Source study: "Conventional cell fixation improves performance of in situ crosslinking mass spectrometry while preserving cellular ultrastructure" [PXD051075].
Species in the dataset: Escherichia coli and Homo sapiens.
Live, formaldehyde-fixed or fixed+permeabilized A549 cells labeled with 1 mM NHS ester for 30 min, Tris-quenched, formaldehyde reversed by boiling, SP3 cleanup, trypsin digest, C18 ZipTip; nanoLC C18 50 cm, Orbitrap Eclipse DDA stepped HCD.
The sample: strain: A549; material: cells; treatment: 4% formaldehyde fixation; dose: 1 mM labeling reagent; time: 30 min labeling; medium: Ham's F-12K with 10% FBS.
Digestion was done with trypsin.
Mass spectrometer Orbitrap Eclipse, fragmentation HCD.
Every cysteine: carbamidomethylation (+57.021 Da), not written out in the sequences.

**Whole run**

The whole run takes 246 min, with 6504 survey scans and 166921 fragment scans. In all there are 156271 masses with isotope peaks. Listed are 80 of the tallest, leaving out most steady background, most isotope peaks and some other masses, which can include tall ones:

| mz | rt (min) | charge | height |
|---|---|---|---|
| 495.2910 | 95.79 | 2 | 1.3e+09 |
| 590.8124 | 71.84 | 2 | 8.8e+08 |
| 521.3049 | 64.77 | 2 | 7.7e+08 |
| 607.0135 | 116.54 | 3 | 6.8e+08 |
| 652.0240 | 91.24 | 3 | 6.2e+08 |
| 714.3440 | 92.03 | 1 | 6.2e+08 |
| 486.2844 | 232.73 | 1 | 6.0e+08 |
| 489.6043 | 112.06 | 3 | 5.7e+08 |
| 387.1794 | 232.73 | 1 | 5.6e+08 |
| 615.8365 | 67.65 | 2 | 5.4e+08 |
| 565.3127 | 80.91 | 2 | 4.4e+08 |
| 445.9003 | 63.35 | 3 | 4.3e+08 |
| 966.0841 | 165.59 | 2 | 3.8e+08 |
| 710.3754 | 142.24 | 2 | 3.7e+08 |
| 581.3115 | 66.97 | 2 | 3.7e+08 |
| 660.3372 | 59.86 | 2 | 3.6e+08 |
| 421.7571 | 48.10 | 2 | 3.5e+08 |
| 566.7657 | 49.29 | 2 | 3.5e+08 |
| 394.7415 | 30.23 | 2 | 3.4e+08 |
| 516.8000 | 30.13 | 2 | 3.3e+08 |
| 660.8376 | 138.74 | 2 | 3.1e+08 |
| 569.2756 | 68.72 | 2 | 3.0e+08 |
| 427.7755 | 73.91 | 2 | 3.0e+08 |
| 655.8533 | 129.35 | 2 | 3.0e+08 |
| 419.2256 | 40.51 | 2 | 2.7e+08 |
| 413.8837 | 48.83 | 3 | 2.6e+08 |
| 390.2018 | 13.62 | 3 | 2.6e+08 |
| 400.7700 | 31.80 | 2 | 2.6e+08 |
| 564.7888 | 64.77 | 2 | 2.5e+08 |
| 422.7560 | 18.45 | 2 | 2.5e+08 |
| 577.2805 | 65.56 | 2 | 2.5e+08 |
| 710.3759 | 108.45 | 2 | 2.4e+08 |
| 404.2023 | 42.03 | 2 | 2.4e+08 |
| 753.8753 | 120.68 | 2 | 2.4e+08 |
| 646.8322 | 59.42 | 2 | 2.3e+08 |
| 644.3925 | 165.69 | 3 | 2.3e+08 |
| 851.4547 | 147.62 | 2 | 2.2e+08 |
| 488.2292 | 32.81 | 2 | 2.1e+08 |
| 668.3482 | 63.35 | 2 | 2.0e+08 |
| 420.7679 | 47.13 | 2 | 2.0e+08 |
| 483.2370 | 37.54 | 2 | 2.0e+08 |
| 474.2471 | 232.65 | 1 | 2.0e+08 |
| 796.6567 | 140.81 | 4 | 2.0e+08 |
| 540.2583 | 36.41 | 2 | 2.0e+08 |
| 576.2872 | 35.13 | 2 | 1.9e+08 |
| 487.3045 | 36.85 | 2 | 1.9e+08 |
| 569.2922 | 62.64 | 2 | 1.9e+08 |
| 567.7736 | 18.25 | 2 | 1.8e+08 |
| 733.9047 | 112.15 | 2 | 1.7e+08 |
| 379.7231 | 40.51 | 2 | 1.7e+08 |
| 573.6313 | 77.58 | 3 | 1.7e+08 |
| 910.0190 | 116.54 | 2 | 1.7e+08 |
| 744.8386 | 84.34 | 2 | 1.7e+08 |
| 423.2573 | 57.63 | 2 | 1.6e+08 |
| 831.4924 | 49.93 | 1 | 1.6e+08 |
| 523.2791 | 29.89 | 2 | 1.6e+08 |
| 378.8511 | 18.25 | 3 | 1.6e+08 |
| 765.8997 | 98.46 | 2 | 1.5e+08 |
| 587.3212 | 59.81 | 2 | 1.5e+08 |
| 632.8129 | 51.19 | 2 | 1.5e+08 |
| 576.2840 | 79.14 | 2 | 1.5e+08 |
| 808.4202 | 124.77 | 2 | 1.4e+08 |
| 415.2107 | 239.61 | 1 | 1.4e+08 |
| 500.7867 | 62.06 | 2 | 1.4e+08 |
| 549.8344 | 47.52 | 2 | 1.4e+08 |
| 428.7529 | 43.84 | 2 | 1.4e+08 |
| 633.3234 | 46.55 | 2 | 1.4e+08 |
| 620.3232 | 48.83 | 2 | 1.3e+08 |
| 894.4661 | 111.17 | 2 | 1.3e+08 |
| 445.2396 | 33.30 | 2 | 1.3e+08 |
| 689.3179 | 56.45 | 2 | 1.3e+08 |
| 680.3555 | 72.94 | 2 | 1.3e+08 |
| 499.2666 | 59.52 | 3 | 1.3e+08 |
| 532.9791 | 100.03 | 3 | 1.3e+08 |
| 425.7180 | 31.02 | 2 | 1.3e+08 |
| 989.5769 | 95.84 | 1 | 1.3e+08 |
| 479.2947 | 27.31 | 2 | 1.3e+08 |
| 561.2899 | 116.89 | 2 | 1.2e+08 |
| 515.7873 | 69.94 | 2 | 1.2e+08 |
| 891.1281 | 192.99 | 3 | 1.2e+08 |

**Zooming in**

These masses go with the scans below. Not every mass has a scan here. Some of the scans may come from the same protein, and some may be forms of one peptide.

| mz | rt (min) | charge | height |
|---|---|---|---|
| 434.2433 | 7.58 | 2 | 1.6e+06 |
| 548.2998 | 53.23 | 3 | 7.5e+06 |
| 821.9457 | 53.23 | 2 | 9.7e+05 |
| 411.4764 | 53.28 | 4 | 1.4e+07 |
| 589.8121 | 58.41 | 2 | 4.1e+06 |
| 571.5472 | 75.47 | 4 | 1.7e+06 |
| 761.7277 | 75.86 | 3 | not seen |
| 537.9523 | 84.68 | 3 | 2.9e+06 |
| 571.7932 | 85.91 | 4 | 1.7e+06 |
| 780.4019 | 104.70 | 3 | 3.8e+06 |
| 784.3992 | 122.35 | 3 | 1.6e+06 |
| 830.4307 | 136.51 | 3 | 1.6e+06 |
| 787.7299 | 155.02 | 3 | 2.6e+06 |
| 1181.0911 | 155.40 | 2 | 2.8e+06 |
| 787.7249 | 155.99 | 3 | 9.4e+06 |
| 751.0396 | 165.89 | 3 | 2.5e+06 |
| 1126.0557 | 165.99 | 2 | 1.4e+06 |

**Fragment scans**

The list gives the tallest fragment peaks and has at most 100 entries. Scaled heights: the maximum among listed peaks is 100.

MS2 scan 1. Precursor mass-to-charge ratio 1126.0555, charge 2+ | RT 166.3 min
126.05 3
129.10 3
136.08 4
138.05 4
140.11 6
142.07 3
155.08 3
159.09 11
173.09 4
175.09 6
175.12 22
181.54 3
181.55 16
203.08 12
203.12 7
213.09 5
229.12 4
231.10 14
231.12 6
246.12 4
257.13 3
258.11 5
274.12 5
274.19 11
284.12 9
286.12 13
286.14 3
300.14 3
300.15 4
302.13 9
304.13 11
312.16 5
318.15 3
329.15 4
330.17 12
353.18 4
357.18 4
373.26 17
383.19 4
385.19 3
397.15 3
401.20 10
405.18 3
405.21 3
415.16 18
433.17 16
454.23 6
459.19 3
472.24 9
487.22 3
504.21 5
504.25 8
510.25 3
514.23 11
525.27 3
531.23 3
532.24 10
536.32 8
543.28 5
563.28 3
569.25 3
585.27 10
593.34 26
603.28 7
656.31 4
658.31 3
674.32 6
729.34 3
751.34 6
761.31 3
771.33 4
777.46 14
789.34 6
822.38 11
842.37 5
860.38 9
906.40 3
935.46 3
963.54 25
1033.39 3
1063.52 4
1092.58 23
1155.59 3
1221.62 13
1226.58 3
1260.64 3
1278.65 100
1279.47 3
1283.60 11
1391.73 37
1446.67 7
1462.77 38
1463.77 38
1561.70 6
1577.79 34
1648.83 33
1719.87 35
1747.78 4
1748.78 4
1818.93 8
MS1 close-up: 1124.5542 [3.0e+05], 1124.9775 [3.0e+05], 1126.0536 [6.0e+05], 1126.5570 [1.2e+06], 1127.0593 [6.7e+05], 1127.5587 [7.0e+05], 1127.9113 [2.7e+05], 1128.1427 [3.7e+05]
Peak annotations: 136.08 immonium Y; 155.08 AT-H2O internal; 159.09 immonium W; 173.09 AT internal; 175.09 a2+; 175.12 y1+; 203.08 b2+; 213.09 TE-H2O internal; 229.12 EV internal; 231.10 TE internal; 258.11 AAD internal; 274.19 y2+; 284.12 ATE-H2O internal; 286.12 b3-H2O+; 300.15 EVA internal; 302.13 ATE internal; 304.13 b3+; 312.16 TEV-H2O internal; 329.15 AADA internal; 330.17 TEV internal; 357.18 VAAD internal; 373.26 y3+; 401.20 ATEV internal; 405.18 a4+; 405.21 K[Propionyl]GY internal; 415.16 b4-H2O+; 433.17 b4+; 504.25 a5+; 514.23 b5-H2O+; 532.24 b5+; 536.32 y4+; 585.27 b6-H2O+; 593.34 y5+; 603.28 b6+; 656.31 b7-H2O+; 674.32 b7+; 771.33 b8-H2O+; 777.46 y6+; 789.34 b8+; 842.37 b9-H2O+; 860.38 b9+; 963.54 y7+; 1092.58 y8+; 1221.62 y9+; 1260.64 y10-H2O+; 1278.65 y10+; 1391.73 y11+; 1462.77 y12+; 1463.77 y12+ isotope; 1577.79 y13+; 1648.83 y14+; 1719.87 y15+; 1818.93 y16+
Likeliest peptide: MATEVAADALGEEWK[Propionyl]GYVVR (very likely)
Protein: Small ribosomal subunit protein eS6 (RPS6, P62753)

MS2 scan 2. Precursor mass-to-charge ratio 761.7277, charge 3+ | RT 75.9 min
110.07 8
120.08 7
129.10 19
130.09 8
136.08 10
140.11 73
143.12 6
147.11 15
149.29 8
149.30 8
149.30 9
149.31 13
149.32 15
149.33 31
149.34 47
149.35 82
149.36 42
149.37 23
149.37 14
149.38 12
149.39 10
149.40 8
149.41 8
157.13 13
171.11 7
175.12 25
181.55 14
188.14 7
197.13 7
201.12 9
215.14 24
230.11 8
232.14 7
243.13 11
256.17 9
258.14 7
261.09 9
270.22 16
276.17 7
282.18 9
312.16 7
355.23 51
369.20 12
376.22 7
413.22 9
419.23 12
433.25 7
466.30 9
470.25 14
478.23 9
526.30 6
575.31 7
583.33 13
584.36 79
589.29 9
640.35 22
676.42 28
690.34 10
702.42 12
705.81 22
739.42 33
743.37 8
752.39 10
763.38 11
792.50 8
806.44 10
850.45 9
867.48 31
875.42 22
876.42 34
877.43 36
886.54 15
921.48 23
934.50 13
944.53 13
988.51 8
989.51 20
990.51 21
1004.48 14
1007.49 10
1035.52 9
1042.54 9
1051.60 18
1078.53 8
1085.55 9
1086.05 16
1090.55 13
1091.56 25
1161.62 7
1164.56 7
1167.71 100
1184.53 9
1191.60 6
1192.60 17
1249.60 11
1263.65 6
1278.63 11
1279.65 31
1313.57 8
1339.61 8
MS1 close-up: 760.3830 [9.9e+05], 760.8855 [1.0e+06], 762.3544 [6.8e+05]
Peak annotations: 110.07 immonium H; 120.08 immonium F; 175.12 y1+; 201.12 b2+; 232.14 y2+; 258.14 b3+; 369.20 y3+; 470.25 y4+; 526.30 y9++; 583.33 y5+; 640.35 y11++; 739.42 y7+; 850.45 y8-NH3+; 867.48 y8+; 1004.48 b10+; 1051.60 y9+; 1085.55 y20++; 1086.05 y20++ isotope
Likeliest peptide: ISGGNDKQGFPMK[Propionyl]QGVLTHGR (very likely)
Protein: Small ribosomal subunit protein eS6 (RPS6, P62753)

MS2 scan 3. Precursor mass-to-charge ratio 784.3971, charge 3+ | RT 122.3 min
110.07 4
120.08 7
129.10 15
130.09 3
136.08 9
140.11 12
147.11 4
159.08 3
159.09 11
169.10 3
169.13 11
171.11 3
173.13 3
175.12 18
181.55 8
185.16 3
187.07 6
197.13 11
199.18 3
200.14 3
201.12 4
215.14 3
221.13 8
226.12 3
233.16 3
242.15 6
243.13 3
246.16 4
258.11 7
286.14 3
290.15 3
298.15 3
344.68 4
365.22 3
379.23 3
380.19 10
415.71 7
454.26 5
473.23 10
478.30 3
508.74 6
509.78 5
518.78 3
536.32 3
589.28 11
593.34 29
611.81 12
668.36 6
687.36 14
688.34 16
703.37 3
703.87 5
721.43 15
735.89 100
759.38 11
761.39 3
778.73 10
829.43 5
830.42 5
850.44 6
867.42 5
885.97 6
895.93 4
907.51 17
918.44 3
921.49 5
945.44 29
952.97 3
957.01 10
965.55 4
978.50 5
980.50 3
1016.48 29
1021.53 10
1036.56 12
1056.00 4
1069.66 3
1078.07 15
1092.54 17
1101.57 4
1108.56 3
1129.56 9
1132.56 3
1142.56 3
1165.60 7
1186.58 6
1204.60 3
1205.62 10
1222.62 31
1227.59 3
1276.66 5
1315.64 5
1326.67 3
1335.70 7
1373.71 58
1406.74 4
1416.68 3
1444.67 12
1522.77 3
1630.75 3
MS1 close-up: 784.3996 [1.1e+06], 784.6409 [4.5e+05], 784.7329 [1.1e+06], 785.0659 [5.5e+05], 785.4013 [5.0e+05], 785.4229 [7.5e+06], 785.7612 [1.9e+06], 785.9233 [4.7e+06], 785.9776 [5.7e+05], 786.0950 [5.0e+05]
Compared with scan 1, the neutral mass is about 100.07 Da heavier. Recurring here: that scan's y1+, y4+ and y5+.
Peak annotations: 136.08 immonium Y; 159.08 AD-CO internal; 159.09 immonium W; 171.11 VA internal; 175.12 y1+; 187.07 AD internal; 242.15 VAA internal; 258.11 AAD internal; 286.14 b5-H2O++; 344.68 b6++; 380.19 b7++; 415.71 b8++; 454.26 y7++; 473.23 b9++; 508.74 b10++; 509.78 y8-H2O++; 518.78 y8++; 536.32 y4+; 589.28 b5+; 593.34 y5+; 611.81 y10++; 668.36 y11++; 688.34 b6+; 703.87 y12++; 721.43 y6+; 759.38 b7+; 761.39 y13++; 778.73 precursor-NH3+++; 830.42 b8+; 907.51 y7+; 945.44 b9+; 1016.48 b10+; 1036.56 y8+; 1101.57 a11+; 1129.56 b11+; 1165.60 y9+; 1186.58 b12+; 1204.60 y10-H2O+; 1222.62 y10+; 1315.64 b13+; 1335.70 y11+; 1406.74 y12+; 1416.68 a14+; 1444.67 b14+; 1630.75 b15+
Likeliest peptide: RMATEVAADALGEEWKGYVVR (near certain)
Protein: Small ribosomal subunit protein eS6 (RPS6, P62753)

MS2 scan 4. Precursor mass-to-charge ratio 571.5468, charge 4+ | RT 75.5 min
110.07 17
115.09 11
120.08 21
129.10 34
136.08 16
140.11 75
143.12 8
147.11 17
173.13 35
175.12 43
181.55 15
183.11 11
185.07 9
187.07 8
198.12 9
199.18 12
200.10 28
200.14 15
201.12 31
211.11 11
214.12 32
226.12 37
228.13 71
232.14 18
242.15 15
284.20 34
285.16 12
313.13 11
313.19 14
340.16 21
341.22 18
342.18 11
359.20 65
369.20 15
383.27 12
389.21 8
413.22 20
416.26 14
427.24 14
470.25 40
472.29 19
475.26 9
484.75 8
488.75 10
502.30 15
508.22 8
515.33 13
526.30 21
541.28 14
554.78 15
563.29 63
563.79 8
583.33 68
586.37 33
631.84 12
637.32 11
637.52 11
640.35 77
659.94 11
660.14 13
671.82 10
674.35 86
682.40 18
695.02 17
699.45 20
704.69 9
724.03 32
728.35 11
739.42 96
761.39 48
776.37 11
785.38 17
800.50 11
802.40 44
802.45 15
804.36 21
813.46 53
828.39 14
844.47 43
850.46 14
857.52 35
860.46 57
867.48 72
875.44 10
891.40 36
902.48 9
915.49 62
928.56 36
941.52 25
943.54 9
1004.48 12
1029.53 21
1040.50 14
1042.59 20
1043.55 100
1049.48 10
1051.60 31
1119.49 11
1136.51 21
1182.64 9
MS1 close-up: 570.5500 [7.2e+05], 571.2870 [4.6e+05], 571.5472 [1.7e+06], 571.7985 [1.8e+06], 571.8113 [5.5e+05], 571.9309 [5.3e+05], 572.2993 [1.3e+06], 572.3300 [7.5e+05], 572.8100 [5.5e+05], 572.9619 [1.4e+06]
The same neutral mass as scan 2, at another charge and at about the same time. Shared peaks include that scan's y3+, y4+, y5+, y7+, y8+, y9+, y9++ and y11++.
Peak annotations: 110.07 immonium H; 120.08 immonium F; 173.13 a2+; 175.12 y1+; 183.11 b2-H2O+; 201.12 b2+; 232.14 y2+; 285.16 QGV internal; 369.20 y3+; 413.22 PMK[Propionyl] internal; 427.24 y11+++; 470.25 y4+; 526.30 y9++; 541.28 PMK[Propionyl]Q internal; 583.33 y5+; 631.84 y11-NH3++; 640.35 y11++; 682.40 y6+; 695.02 y19+++; 724.03 y20+++; 739.42 y7+; 850.46 y8-NH3+; 867.48 y8+; 1004.48 b10+; 1051.60 y9+; 1182.64 y10+
Likeliest peptide: ISGGNDKQGFPMK[Propionyl]QGVLTHGR (very likely)
Protein: Small ribosomal subunit protein eS6 (RPS6, P62753)

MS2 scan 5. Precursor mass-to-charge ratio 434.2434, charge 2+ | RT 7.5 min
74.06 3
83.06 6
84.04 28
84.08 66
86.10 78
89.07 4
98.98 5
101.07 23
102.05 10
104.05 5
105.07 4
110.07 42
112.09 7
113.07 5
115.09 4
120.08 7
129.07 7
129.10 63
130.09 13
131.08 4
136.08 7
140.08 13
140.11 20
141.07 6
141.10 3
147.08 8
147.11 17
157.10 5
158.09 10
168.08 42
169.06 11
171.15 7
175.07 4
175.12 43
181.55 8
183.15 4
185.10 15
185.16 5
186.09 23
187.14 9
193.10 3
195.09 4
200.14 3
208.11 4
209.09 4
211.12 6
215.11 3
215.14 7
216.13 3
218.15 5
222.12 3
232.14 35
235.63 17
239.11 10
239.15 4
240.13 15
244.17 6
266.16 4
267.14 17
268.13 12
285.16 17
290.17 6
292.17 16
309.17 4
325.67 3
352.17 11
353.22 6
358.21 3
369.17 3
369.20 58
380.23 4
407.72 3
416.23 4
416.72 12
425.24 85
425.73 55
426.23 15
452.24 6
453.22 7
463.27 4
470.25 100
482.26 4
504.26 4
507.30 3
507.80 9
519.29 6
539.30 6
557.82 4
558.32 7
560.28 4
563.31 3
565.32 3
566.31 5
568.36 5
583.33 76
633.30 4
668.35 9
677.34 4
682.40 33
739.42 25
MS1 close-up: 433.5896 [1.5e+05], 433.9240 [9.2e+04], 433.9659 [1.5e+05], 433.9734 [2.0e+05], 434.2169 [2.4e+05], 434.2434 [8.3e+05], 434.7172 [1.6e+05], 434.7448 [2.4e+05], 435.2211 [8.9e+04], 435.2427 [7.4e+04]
Relative to scan 4, the neutral mass is about 1415.69 Da lighter. Shared peaks include that scan's y1+, y2+, y3+, y4+, y5+, y6+ and y7+.
Peak annotations: 74.06 immonium T; 84.04 immonium Q-NH3; 86.10 immonium L/I; 101.07 a1+; 110.07 immonium H; 112.09 immonium R-NH3; 129.10 GV-CO internal; 157.10 GV internal; 158.09 a2+; 168.08 b2-H2O+; 169.06 b2-NH3+; 175.12 y1+; 186.09 b2+; 187.14 LT-CO internal; 195.09 HG internal; 211.12 TH-CO internal; 215.11 y2-NH3+; 215.14 LT internal; 232.14 y2+; 235.63 y4++; 239.11 TH internal; 267.14 b3-H2O+; 268.13 b3-NH3+; 285.16 b3+; 292.17 y5++; 352.17 y3-NH3+; 369.20 y3+; 380.23 b4-H2O+; 425.24 precursor-H2O++; 425.73 precursor-NH3++; 452.24 y4-H2O+; 453.22 y4-NH3+; 470.25 y4+; 482.26 b5-NH3+; 565.32 y5-H2O+; 566.31 y5-NH3+; 583.33 y5+; 682.40 y6+; 739.42 y7+
Likeliest peptide: QGVLTHGR (near certain)
Protein: Small ribosomal subunit protein eS6 (RPS6, P62753)

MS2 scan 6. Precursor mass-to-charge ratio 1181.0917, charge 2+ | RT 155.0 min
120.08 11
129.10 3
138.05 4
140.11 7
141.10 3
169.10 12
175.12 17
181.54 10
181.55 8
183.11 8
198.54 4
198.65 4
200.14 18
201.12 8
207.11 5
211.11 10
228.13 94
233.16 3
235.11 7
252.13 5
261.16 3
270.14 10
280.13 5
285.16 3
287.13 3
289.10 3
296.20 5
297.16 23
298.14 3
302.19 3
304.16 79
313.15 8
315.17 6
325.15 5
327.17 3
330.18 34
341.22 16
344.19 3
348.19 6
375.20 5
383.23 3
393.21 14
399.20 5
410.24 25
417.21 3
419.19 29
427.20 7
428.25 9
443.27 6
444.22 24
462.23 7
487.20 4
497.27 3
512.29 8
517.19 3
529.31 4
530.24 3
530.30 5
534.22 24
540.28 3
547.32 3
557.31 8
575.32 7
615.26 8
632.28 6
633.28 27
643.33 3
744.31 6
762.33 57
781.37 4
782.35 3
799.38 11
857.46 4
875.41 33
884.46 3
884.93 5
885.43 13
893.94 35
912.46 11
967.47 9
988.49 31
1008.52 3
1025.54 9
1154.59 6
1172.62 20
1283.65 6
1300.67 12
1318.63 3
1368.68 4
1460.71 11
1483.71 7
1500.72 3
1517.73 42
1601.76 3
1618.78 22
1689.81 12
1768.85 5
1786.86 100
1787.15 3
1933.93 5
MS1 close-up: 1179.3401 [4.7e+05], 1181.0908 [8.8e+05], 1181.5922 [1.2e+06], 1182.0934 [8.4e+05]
Peak annotations: 120.08 immonium F; 141.10 PA-CO internal; 169.10 PA internal; 175.12 y1+; 183.11 IS-H2O internal; 200.14 a2+; 201.12 IS internal; 207.11 SF-CO internal; 211.11 b2-NH3+; 228.13 b2+; 235.11 SF internal; 252.13 PAT-H2O internal; 270.14 PAT internal; 287.13 y2-NH3+; 289.10 CQ internal; 297.16 NIS-H2O internal; 304.16 y2+; 315.17 NIS internal; 327.17 PATG internal; 330.18 ISF-H2O internal; 341.22 b3+; 348.19 ISF internal; 410.24 b4-H2O+; 417.21 FPAT internal; 419.19 y3+; 428.25 b4+; 462.23 NISF internal; 487.20 PATGC internal; 517.19 y4-NH3+; 530.24 GCQK[Propionyl] internal; 534.22 y4+; 547.32 a5+; 557.31 b5-H2O+; 575.32 b5+; 615.26 PATGCQ internal; 633.28 y5+; 744.31 y6-H2O+; 762.33 y6+; 875.41 y7+; 884.93 y15-H2O++; 893.94 y15++; 967.47 y16++; 988.49 y8+; 1172.62 y9+; 1283.65 y10-NH3+; 1300.67 y10+; 1460.71 y11+; 1517.73 y12+; 1618.78 y13+; 1689.81 y14+; 1768.85 y15-H2O+; 1786.86 y15+; 1933.93 y16+
Likeliest peptide: LNISFPATGCQK[Propionyl]LIEVDDER (very likely)
Protein: Small ribosomal subunit protein eS6 (RPS6, P62753)

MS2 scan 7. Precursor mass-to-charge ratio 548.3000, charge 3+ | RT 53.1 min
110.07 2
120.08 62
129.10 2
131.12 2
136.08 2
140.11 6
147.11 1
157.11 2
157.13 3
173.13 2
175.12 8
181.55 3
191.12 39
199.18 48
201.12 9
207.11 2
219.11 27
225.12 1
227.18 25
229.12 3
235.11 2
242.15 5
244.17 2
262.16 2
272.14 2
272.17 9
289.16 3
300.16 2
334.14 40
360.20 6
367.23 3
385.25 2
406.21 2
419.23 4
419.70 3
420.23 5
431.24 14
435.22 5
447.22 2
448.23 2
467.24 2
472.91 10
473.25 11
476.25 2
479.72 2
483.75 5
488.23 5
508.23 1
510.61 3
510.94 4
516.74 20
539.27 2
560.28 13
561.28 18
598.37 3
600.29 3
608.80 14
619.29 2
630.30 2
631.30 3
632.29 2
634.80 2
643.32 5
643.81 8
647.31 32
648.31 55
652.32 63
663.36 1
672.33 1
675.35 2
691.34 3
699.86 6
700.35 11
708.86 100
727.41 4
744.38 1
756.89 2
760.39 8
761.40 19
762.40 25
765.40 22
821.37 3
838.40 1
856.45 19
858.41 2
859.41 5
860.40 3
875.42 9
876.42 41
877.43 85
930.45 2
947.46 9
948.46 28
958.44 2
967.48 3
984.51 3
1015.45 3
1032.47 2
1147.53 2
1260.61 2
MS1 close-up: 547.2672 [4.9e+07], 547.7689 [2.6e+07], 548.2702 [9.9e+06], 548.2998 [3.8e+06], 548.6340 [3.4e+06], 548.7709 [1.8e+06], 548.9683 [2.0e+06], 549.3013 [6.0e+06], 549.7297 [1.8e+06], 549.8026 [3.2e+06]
Peak annotations: 110.07 immonium H; 136.08 immonium Y; 157.11 y1-H2O+; 175.12 y1+; 199.18 a2+; 227.18 b2+; 272.17 y2+; 419.70 y6++; 435.22 y10+++; 472.91 y11+++; 473.25 y11+++ isotope; 479.72 y7-NH3++; 488.23 y7++; 508.23 y8-NH3++; 510.61 y12+++; 510.94 y12+++ isotope; 516.74 y8++; 600.29 y9-NH3++; 608.80 y9++; 643.32 y10-H2O++; 643.81 y10-NH3++; 652.32 y10++; 699.86 y11-H2O++; 700.35 y11-NH3++; 708.86 y11++; 756.89 y12-NH3++; 765.40 y12++; 821.37 y6-NH3+; 838.40 y6+; 1015.45 y8-NH3+; 1032.47 y8+
Likeliest peptide: LLLSK[Propionyl]GHSCYRPR (very likely)
Protein: Small ribosomal subunit protein eS6 (RPS6, P62753)

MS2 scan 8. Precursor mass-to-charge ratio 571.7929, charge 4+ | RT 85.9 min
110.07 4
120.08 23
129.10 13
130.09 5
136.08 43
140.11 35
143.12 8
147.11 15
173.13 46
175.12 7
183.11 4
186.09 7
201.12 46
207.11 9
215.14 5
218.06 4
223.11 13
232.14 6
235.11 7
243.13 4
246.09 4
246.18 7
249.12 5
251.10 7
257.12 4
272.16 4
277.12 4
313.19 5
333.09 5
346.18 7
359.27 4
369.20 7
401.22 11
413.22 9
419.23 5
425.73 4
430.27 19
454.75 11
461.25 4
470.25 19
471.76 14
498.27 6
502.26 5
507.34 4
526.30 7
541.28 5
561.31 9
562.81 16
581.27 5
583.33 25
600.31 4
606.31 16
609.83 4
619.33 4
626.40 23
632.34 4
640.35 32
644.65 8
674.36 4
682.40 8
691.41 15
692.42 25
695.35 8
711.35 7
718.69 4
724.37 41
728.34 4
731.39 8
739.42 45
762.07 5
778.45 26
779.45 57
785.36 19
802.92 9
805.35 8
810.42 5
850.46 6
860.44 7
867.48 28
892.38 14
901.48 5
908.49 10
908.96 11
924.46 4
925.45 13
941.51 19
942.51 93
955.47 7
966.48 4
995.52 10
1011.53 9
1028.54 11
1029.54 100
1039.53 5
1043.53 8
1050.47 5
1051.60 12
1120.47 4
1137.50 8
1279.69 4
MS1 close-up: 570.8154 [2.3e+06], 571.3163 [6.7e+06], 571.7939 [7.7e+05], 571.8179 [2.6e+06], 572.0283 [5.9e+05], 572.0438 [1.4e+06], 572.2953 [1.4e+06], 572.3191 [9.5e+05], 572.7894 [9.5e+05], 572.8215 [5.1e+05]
Compared with scan 2, this peptide measures about 0.98 Da heavier. Recurring here: that scan's y3+, y4+, y5+, y7+, y8+, y9+, y9++ and y11++.
Peak annotations: 110.07 immonium H; 120.08 immonium F; 173.13 a2+; 175.12 y1+; 183.11 b2-H2O+; 201.12 b2+; 232.14 y2+; 369.20 y3+; 413.22 PMK[Propionyl] internal; 425.73 y8-NH3++; 461.25 KQGF internal; 470.25 y4+; 526.30 y9++; 541.28 PMK[Propionyl]Q internal; 583.33 y5+; 640.35 y11++; 682.40 y6+; 695.35 y19+++; 724.37 y20+++; 739.42 y7+; 850.46 y8-NH3+; 867.48 y8+; 1051.60 y9+; 1279.69 y11+
Likeliest peptide: ISGGN[Deamidated]DKQGFPMK[Propionyl]QGVLTHGR (likely); alternatively ISGGNDKQ[Deamidated]GFPMK[Propionyl]QGVLTHGR (long shot)
Protein: Small ribosomal subunit protein eS6 (RPS6, P62753)

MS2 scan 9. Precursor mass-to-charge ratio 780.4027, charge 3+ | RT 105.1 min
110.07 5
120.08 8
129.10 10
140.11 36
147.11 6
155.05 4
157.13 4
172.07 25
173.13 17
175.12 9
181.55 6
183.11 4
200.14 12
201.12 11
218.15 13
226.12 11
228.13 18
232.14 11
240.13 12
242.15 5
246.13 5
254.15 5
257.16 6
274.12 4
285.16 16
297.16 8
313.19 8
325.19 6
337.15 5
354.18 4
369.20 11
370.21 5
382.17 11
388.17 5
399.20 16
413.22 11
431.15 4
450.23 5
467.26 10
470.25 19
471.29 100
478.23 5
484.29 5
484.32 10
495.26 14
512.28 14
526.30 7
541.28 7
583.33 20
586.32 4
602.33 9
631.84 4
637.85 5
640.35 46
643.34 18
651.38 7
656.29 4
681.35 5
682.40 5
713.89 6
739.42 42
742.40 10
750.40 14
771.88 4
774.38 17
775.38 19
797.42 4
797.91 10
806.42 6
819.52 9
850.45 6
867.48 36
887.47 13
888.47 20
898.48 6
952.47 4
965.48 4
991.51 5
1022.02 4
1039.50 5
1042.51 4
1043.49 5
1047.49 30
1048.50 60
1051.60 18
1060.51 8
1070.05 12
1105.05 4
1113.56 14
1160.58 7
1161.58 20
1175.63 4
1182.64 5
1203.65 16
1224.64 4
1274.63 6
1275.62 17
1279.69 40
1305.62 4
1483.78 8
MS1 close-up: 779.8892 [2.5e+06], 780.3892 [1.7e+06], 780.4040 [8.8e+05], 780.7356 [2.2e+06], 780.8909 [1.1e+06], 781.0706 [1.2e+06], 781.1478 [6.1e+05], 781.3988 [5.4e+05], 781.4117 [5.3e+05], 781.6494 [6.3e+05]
Against scan 2, this peptide measures about 56.02 Da heavier. Shared peaks include that scan's y3+, y4+, y5+, y7+, y8+, y9+, y9++ and y11++. Shifted by that mass, divided by the ion's charge: that scan's b10+ to 1060.51, y20++ to 1113.56.
Peak annotations: 110.07 immonium H; 120.08 immonium F; 173.13 a2+; 175.12 y1+; 183.11 b2-H2O+; 201.12 b2+; 232.14 y2+; 240.13 b3-H2O+; 285.16 QGV internal; 297.16 b4-H2O+; 369.20 y3+; 370.21 y7++; 413.22 PMK[Propionyl] internal; 470.25 y4+; 526.30 y9++; 541.28 PMK[Propionyl]Q internal; 583.33 y5+; 631.84 y11-NH3++; 640.35 y11++; 682.40 y6+; 713.89 y12++; 739.42 y7+; 742.40 y13++; 797.42 y14-H2O++; 797.91 y14-NH3++; 806.42 y14++; 850.45 y8-NH3+; 867.48 y8+; 898.48 y15++; 1043.49 b10-NH3+; 1051.60 y9+; 1060.51 b10+; 1070.05 y19++; 1105.05 y20-NH3++; 1113.56 y20++; 1182.64 y10+; 1279.69 y11+; 1483.78 y13+
Likeliest peptide: ISGGNDK[Propionyl]QGFPMK[Propionyl]QGVLTHGR (very likely)
Protein: Small ribosomal subunit protein eS6 (RPS6, P62753)

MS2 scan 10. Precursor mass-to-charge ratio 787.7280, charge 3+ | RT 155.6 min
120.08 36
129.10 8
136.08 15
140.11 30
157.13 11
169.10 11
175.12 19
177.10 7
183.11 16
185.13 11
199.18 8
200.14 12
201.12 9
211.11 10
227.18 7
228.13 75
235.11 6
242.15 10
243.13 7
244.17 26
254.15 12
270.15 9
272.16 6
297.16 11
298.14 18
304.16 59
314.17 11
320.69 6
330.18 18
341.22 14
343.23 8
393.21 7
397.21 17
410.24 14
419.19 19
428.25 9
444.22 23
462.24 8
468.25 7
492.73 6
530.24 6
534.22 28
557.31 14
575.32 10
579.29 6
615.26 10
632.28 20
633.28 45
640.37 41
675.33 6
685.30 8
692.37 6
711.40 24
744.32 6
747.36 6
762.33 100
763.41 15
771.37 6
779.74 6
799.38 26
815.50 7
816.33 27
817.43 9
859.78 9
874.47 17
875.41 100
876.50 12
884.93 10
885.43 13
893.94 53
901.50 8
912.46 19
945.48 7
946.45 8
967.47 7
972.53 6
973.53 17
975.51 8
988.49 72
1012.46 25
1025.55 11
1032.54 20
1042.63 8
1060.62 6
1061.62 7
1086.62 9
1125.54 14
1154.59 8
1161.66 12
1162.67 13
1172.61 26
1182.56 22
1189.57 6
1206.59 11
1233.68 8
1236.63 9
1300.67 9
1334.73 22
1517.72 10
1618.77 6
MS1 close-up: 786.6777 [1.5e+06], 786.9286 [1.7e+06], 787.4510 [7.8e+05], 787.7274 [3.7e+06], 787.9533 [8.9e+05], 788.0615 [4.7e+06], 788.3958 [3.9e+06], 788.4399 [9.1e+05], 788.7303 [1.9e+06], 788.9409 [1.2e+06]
Same neutral mass as scan 6, in a different charge state. The peaks in common include that scan's y7+, y8+, y9+, y10+, y12+, y13+, y15++ and y16++.
Peak annotations: 120.08 immonium F; 169.10 PA internal; 175.12 y1+; 183.11 IS-H2O internal; 199.18 LI-CO internal; 200.14 a2+; 201.12 IS internal; 211.11 b2-NH3+; 227.18 LI internal; 228.13 b2+; 235.11 SF internal; 243.13 IE internal; 270.15 PAT internal; 304.16 y2+; 341.22 b3+; 410.24 b4-H2O+; 419.19 y3+; 428.25 b4+; 462.24 NISF internal; 530.24 GCQK[Propionyl] internal; 534.22 y4+; 557.31 b5-H2O+; 575.32 b5+; 615.26 PATGCQ internal; 633.28 y5+; 744.32 y6-H2O+; 762.33 y6+; 875.41 y7+; 884.93 y15-H2O++; 885.43 y15-NH3++; 893.94 y15++; 967.47 y16++; 988.49 y8+; 1172.61 y9+; 1189.57 b11+; 1300.67 y10+; 1517.72 y12+; 1618.77 y13+
Likeliest peptide: LNISFPATGCQK[Propionyl]LIEVDDER (very likely)
Protein: Small ribosomal subunit protein eS6 (RPS6, P62753)

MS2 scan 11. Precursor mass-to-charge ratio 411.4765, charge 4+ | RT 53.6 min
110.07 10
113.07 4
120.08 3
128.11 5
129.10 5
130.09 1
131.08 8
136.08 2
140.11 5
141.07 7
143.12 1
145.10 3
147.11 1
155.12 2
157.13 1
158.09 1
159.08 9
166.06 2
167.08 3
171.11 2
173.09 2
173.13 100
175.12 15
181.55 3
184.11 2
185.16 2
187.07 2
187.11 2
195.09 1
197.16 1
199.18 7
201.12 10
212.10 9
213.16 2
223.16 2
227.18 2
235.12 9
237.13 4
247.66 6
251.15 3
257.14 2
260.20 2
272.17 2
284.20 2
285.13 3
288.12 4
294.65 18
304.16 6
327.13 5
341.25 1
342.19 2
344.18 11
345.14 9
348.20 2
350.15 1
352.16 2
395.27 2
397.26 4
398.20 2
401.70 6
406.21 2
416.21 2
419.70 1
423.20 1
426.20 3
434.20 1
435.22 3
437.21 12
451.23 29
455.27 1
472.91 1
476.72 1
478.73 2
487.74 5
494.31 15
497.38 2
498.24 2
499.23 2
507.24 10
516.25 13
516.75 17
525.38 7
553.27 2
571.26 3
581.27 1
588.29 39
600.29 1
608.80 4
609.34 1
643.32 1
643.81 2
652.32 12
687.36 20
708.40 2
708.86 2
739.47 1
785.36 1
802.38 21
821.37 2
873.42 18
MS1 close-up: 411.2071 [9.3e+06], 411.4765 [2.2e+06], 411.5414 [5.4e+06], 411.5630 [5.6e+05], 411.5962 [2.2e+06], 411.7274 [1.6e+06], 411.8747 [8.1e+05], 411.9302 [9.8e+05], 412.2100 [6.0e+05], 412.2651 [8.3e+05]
Peak annotations: 110.07 immonium H; 136.08 immonium Y; 158.09 y1-NH3+; 175.12 y1+; 199.18 a2+; 227.18 b2+; 272.17 y2+; 406.21 y9+++; 419.70 y6++; 435.22 y10+++; 472.91 y11+++; 516.75 y8++; 600.29 y9-NH3++; 608.80 y9++; 643.32 y10-H2O++; 643.81 y10-NH3++; 652.32 y10++; 708.86 y11++; 821.37 y6-NH3+
Likeliest peptide: LLLSK[Propionyl]GHSCYRPR (toss-up)
Protein: Small ribosomal subunit protein eS6 (RPS6, P62753), if the peptide is right

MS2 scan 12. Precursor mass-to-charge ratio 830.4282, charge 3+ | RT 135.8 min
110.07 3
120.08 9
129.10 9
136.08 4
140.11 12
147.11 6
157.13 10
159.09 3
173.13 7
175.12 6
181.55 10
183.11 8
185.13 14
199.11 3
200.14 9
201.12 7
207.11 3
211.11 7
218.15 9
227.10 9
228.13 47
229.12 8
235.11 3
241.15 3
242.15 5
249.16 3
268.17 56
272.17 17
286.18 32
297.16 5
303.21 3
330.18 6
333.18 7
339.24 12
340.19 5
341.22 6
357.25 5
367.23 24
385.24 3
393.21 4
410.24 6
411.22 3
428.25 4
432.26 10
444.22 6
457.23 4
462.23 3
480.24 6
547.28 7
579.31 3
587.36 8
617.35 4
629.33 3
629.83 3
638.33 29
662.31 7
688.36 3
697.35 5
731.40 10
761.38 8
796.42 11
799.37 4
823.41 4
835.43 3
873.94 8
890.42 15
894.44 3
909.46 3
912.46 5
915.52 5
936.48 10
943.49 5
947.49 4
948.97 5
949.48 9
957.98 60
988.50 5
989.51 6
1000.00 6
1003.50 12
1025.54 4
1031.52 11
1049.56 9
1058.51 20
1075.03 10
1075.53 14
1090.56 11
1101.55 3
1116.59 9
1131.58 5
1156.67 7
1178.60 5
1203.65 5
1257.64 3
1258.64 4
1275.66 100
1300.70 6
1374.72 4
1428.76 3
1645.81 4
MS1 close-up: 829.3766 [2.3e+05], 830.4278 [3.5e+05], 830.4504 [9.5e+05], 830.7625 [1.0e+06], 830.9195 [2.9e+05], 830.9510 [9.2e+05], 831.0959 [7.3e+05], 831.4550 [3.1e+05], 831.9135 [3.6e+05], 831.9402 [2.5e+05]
Relative to scan 6, this peptide measures about 128.09 Da heavier. Shared peaks include scan 6's b2+, b3+ and b4+. Shifted by that mass: scan 6's y1+ to 303.21 (y2+ here), y2+ to 432.26 (y3+ here), y3+ to 547.28 (y4+ here), y4+ to 662.31 (y5+ here), y5+ to 761.38 (y6+ here).
Peak annotations: 120.08 immonium F; 129.10 y1-H2O+; 147.11 y1+; 200.14 a2+; 211.11 b2-NH3+; 228.13 b2+; 303.21 y2+; 341.22 b3+; 410.24 b4-H2O+; 411.22 b4-NH3+; 428.25 b4+; 432.26 y3+; 457.23 IEVD internal; 462.23 NISF internal; 547.28 y4+; 662.31 y5+; 761.38 y6+; 823.41 y13++; 873.94 y14++; 890.42 y7+; 909.46 y15++; 948.97 y16-H2O++; 949.48 y16-NH3++; 957.98 y16++; 1003.50 y8+; 1031.52 y17++; 1075.03 y18++; 1075.53 y18++ isotope; 1116.59 y9+; 1131.58 y19++; 1300.70 y10+; 1428.76 y11+; 1645.81 y13+
Likeliest peptide: LNISFPATGCQK[Propionyl]LIEVDDERK (very likely)
Protein: Small ribosomal subunit protein eS6 (RPS6, P62753)

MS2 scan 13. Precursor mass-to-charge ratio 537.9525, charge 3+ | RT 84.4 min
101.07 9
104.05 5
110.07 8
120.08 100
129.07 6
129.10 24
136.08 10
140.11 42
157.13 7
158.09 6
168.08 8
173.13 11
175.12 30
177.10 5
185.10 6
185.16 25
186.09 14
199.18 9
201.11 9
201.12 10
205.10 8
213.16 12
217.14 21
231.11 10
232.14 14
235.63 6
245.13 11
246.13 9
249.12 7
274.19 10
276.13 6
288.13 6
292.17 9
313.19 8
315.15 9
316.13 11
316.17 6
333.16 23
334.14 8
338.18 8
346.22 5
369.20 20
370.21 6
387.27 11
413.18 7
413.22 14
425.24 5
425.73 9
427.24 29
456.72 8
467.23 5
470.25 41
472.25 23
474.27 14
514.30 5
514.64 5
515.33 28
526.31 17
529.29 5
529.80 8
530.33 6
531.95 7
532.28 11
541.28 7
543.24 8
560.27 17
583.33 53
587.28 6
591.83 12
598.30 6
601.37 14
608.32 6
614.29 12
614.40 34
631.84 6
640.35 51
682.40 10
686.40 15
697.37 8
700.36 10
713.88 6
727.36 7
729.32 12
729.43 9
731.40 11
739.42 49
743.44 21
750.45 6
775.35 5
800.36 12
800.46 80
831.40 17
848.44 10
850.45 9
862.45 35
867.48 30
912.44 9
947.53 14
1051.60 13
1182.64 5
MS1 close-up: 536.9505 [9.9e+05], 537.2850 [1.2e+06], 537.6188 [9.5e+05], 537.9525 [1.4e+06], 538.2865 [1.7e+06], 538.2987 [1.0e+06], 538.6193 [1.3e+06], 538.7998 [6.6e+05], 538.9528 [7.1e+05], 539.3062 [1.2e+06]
Against scan 4, the neutral mass is about 671.32 Da lighter. The peaks in common include that scan's y6+, y7+, y8+, y9+, y9++, y10+, y11++ and y11+++. Shifted by that mass: that scan's b10+ to 333.16 (b3+ here).
Peak annotations: 101.07 a1+; 104.05 immonium M; 110.07 immonium H; 120.08 immonium F; 158.09 a2+; 168.08 b2-H2O+; 175.12 y1+; 177.10 GF-CO internal; 185.10 y3++; 185.16 VL-CO internal; 186.09 b2+; 205.10 GF internal; 213.16 VL internal; 232.14 y2+; 235.63 y4++; 292.17 y5++; 313.19 K[Propionyl]Q internal; 315.15 b3-H2O+; 316.13 b3-NH3+; 316.17 MK[Propionyl] internal; 333.16 b3+; 369.20 y3+; 370.21 y7++; 413.18 b4-NH3+; 413.22 PMK[Propionyl] internal; 425.24 y8-H2O++; 425.73 y8-NH3++; 427.24 y11+++; 456.72 b8-H2O++; 470.25 y4+; 526.31 y9++; 531.95 precursor-H2O+++; 532.28 precursor-H2O+++ isotope; 541.28 PMK[Propionyl]Q internal; 543.24 b5-H2O+; 583.33 y5+; 591.83 y10++; 598.30 PMK[Propionyl]QG internal; 631.84 y11-NH3++; 640.35 y11++; 682.40 y6+; 697.37 PMK[Propionyl]QGV internal; 713.88 y12++; 727.36 b6-H2O+; 739.42 y7+; 850.45 y8-NH3+; 867.48 y8+; 912.44 b8-H2O+; 1051.60 y9+; 1182.64 y10+
Likeliest peptide: QGFPMK[Propionyl]QGVLTHGR (very likely)
Protein: Small ribosomal subunit protein eS6 (RPS6, P62753)

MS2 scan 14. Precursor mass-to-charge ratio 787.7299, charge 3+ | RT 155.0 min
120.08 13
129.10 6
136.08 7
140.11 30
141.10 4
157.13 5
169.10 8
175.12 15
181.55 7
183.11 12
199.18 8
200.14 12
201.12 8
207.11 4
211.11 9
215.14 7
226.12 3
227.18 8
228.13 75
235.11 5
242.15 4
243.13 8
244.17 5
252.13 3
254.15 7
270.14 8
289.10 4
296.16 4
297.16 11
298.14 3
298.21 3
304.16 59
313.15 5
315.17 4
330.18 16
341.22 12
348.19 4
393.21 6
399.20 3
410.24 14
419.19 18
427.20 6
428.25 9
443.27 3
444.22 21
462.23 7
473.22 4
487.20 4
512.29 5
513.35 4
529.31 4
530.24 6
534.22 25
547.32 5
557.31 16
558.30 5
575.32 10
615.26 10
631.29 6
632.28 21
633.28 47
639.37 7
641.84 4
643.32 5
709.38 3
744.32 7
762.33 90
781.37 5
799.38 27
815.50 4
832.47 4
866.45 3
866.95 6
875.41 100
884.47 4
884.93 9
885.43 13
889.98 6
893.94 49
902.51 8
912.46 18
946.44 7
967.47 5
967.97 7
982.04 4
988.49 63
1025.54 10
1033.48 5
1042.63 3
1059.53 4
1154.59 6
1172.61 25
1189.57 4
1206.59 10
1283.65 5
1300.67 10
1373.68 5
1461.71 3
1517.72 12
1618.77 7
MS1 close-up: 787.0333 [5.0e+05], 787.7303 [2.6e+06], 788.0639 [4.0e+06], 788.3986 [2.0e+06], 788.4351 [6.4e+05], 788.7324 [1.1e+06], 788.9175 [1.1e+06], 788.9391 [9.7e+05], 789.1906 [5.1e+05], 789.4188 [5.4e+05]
The same neutral mass as scan 6, at another charge and at about the same time. The peaks in common include that scan's y7+, y8+, y9+, y10+, y12+, y13+, y15++ and y16++.
Peak annotations: 120.08 immonium F; 141.10 PA-CO internal; 169.10 PA internal; 175.12 y1+; 183.11 IS-H2O internal; 199.18 LI-CO internal; 200.14 a2+; 201.12 IS internal; 207.11 SF-CO internal; 211.11 b2-NH3+; 215.14 IE-CO internal; 227.18 LI internal; 228.13 b2+; 235.11 SF internal; 243.13 IE internal; 252.13 PAT-H2O internal; 270.14 PAT internal; 289.10 CQ internal; 297.16 NIS-H2O internal; 298.21 K[Propionyl]L internal; 304.16 y2+; 315.17 NIS internal; 330.18 ISF-H2O internal; 341.22 b3+; 348.19 ISF internal; 410.24 b4-H2O+; 419.19 y3+; 428.25 b4+; 462.23 NISF internal; 473.22 CQK[Propionyl] internal; 487.20 PATGC internal; 530.24 GCQK[Propionyl] internal; 534.22 y4+; 547.32 a5+; 557.31 b5-H2O+; 575.32 b5+; 615.26 PATGCQ internal; 633.28 y5+; 641.84 y10-H2O++; 744.32 y6-H2O+; 762.33 y6+; 875.41 y7+; 884.93 y15-H2O++; 885.43 y15-H2O++ isotope; 893.94 y15++; 967.47 y16++; 967.97 y16++ isotope; 988.49 y8+; 1172.61 y9+; 1189.57 b11+; 1283.65 y10-NH3+; 1300.67 y10+; 1373.68 b12+; 1517.72 y12+; 1618.77 y13+
Likeliest peptide: LNISFPATGCQK[Propionyl]LIEVDDER (very likely)
Protein: Small ribosomal subunit protein eS6 (RPS6, P62753)

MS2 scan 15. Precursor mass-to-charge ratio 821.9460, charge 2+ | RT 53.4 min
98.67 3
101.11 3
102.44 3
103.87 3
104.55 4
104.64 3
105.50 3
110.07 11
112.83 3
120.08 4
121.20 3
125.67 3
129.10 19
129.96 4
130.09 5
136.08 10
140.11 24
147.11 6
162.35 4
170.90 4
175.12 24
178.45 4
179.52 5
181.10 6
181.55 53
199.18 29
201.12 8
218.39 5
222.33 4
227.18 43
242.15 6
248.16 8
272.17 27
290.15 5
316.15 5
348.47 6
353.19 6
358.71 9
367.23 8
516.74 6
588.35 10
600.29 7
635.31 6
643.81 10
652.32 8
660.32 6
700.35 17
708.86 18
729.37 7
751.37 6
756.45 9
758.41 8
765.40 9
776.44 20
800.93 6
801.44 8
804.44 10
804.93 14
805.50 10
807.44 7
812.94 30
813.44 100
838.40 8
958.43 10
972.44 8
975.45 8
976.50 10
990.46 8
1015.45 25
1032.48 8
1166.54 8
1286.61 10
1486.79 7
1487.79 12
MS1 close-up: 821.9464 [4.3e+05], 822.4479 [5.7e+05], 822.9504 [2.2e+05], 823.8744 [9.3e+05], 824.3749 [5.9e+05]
The same neutral mass as scan 7, at another charge and at about the same time. The peaks in common include that scan's y1+, y2+, y6+, y8+, y8++, y10++, y11++ and y12++.
Peak annotations: 110.07 immonium H; 136.08 immonium Y; 175.12 y1+; 199.18 a2+; 201.12 LS internal; 227.18 b2+; 242.15 K[Propionyl]G internal; 272.17 y2+; 516.74 y8++; 600.29 y9-NH3++; 643.81 y10-NH3++; 652.32 y10++; 700.35 y11-NH3++; 708.86 y11++; 751.37 y5+; 765.40 y12++; 805.50 b7+; 812.94 precursor-H2O++; 813.44 precursor-NH3++; 838.40 y6+; 958.43 y7-NH3+; 975.45 y7+; 1015.45 y8-NH3+; 1032.48 y8+; 1286.61 y10-NH3+
Likeliest peptide: LLLSK[Propionyl]GHSCYRPR (very likely)
Protein: Small ribosomal subunit protein eS6 (RPS6, P62753)

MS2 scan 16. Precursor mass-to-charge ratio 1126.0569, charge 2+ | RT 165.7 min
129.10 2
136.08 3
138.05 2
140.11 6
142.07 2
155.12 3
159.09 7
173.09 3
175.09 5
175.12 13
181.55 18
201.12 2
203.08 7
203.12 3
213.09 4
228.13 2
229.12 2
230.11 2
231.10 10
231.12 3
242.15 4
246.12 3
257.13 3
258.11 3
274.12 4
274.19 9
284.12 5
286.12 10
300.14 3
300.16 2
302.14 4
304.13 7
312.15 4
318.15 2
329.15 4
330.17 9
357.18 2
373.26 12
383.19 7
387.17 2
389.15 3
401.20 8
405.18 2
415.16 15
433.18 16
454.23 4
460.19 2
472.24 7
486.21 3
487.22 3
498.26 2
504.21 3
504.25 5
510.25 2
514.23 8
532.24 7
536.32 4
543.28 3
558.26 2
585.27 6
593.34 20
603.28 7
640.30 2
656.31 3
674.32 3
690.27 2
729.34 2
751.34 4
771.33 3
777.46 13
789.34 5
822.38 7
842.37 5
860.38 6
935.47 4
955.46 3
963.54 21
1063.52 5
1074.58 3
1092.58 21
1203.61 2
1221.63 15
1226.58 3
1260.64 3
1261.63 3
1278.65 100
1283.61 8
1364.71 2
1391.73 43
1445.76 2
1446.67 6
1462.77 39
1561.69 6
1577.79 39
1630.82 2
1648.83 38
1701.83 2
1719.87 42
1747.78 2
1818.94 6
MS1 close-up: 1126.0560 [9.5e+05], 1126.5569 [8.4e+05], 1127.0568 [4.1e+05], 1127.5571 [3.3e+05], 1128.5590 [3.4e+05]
Same precursor as scan 1. The peaks in common include that scan's y9+, y10+, y11+, y12+, y13+, y14+, y15+ and y16+.
Peak annotations: 136.08 immonium Y; 159.09 immonium W; 173.09 AT internal; 175.09 a2+; 175.12 y1+; 201.12 EV-CO internal; 203.08 b2+; 213.09 TE-H2O internal; 229.12 EV internal; 231.10 TE internal; 242.15 K[Propionyl]G internal; 258.11 AAD internal; 274.19 y2+; 284.12 ATE-H2O internal; 286.12 b3-H2O+; 300.16 EVA internal; 302.14 ATE internal; 304.13 b3+; 312.15 TEV-H2O internal; 329.15 AADA internal; 330.17 TEV internal; 357.18 VAAD internal; 373.26 y3+; 401.20 ATEV internal; 405.18 a4+; 415.16 b4-H2O+; 433.18 b4+; 504.25 a5+; 514.23 b5-H2O+; 532.24 b5+; 536.32 y4+; 585.27 b6-H2O+; 593.34 y5+; 603.28 b6+; 656.31 b7-H2O+; 674.32 b7+; 771.33 b8-H2O+; 777.46 y6+; 789.34 b8+; 842.37 b9-H2O+; 860.38 b9+; 955.46 b10-H2O+; 963.54 y7+; 1074.58 y8-H2O+; 1092.58 y8+; 1203.61 y9-H2O+; 1221.63 y9+; 1260.64 y10-H2O+; 1261.63 y10-H2O+ isotope; 1278.65 y10+; 1391.73 y11+; 1462.77 y12+; 1577.79 y13+; 1630.82 y14-H2O+; 1648.83 y14+; 1719.87 y15+; 1818.94 y16+
Likeliest peptide: MATEVAADALGEEWK[Propionyl]GYVVR (very likely)
Protein: Small ribosomal subunit protein eS6 (RPS6, P62753)

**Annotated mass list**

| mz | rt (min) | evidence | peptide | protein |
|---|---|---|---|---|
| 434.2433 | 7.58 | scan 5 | QGVLTHGR | RPS6 |
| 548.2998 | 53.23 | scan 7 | LLLSK[Propionyl]GHSCYRPR | RPS6 |
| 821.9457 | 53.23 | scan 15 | LLLSK[Propionyl]GHSCYRPR | RPS6 |
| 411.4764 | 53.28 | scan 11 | LLLSK[Propionyl]GHSCYRPR (only a guess) | RPS6, if the peptide is right |
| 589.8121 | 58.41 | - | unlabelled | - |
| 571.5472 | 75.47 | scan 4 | ISGGNDKQGFPMK[Propionyl]QGVLTHGR | RPS6 |
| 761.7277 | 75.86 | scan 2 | ISGGNDKQGFPMK[Propionyl]QGVLTHGR | RPS6 |
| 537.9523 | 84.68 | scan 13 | QGFPMK[Propionyl]QGVLTHGR | RPS6 |
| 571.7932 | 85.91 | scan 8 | ISGGN[Deamidated]DKQGFPMK[Propionyl]QGVLTHGR (uncertain) | RPS6 |
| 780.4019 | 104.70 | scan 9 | ISGGNDK[Propionyl]QGFPMK[Propionyl]QGVLTHGR | RPS6 |
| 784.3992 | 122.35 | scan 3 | RMATEVAADALGEEWKGYVVR | RPS6 |
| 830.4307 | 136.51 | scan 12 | LNISFPATGCQK[Propionyl]LIEVDDERK | RPS6 |
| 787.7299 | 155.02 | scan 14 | LNISFPATGCQK[Propionyl]LIEVDDER | RPS6 |
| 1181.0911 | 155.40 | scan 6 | LNISFPATGCQK[Propionyl]LIEVDDER | RPS6 |
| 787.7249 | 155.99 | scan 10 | LNISFPATGCQK[Propionyl]LIEVDDER | RPS6 |
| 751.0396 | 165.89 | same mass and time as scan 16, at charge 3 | MATEVAADALGEEWK[Propionyl]GYVVR | RPS6 |
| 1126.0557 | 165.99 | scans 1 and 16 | MATEVAADALGEEWK[Propionyl]GYVVR | RPS6 |

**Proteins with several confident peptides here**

- Scans 1, 2, 3, 4, 5, 6, 7, 8, 9, 10, 12, 13, 14, 15 and 16: 8 peptides of Small ribosomal subunit protein eS6 (RPS6, P62753). These scans cover residues 3-23, 31-72 and 75-87 of its 249 residues. Scan 11 may belong here too.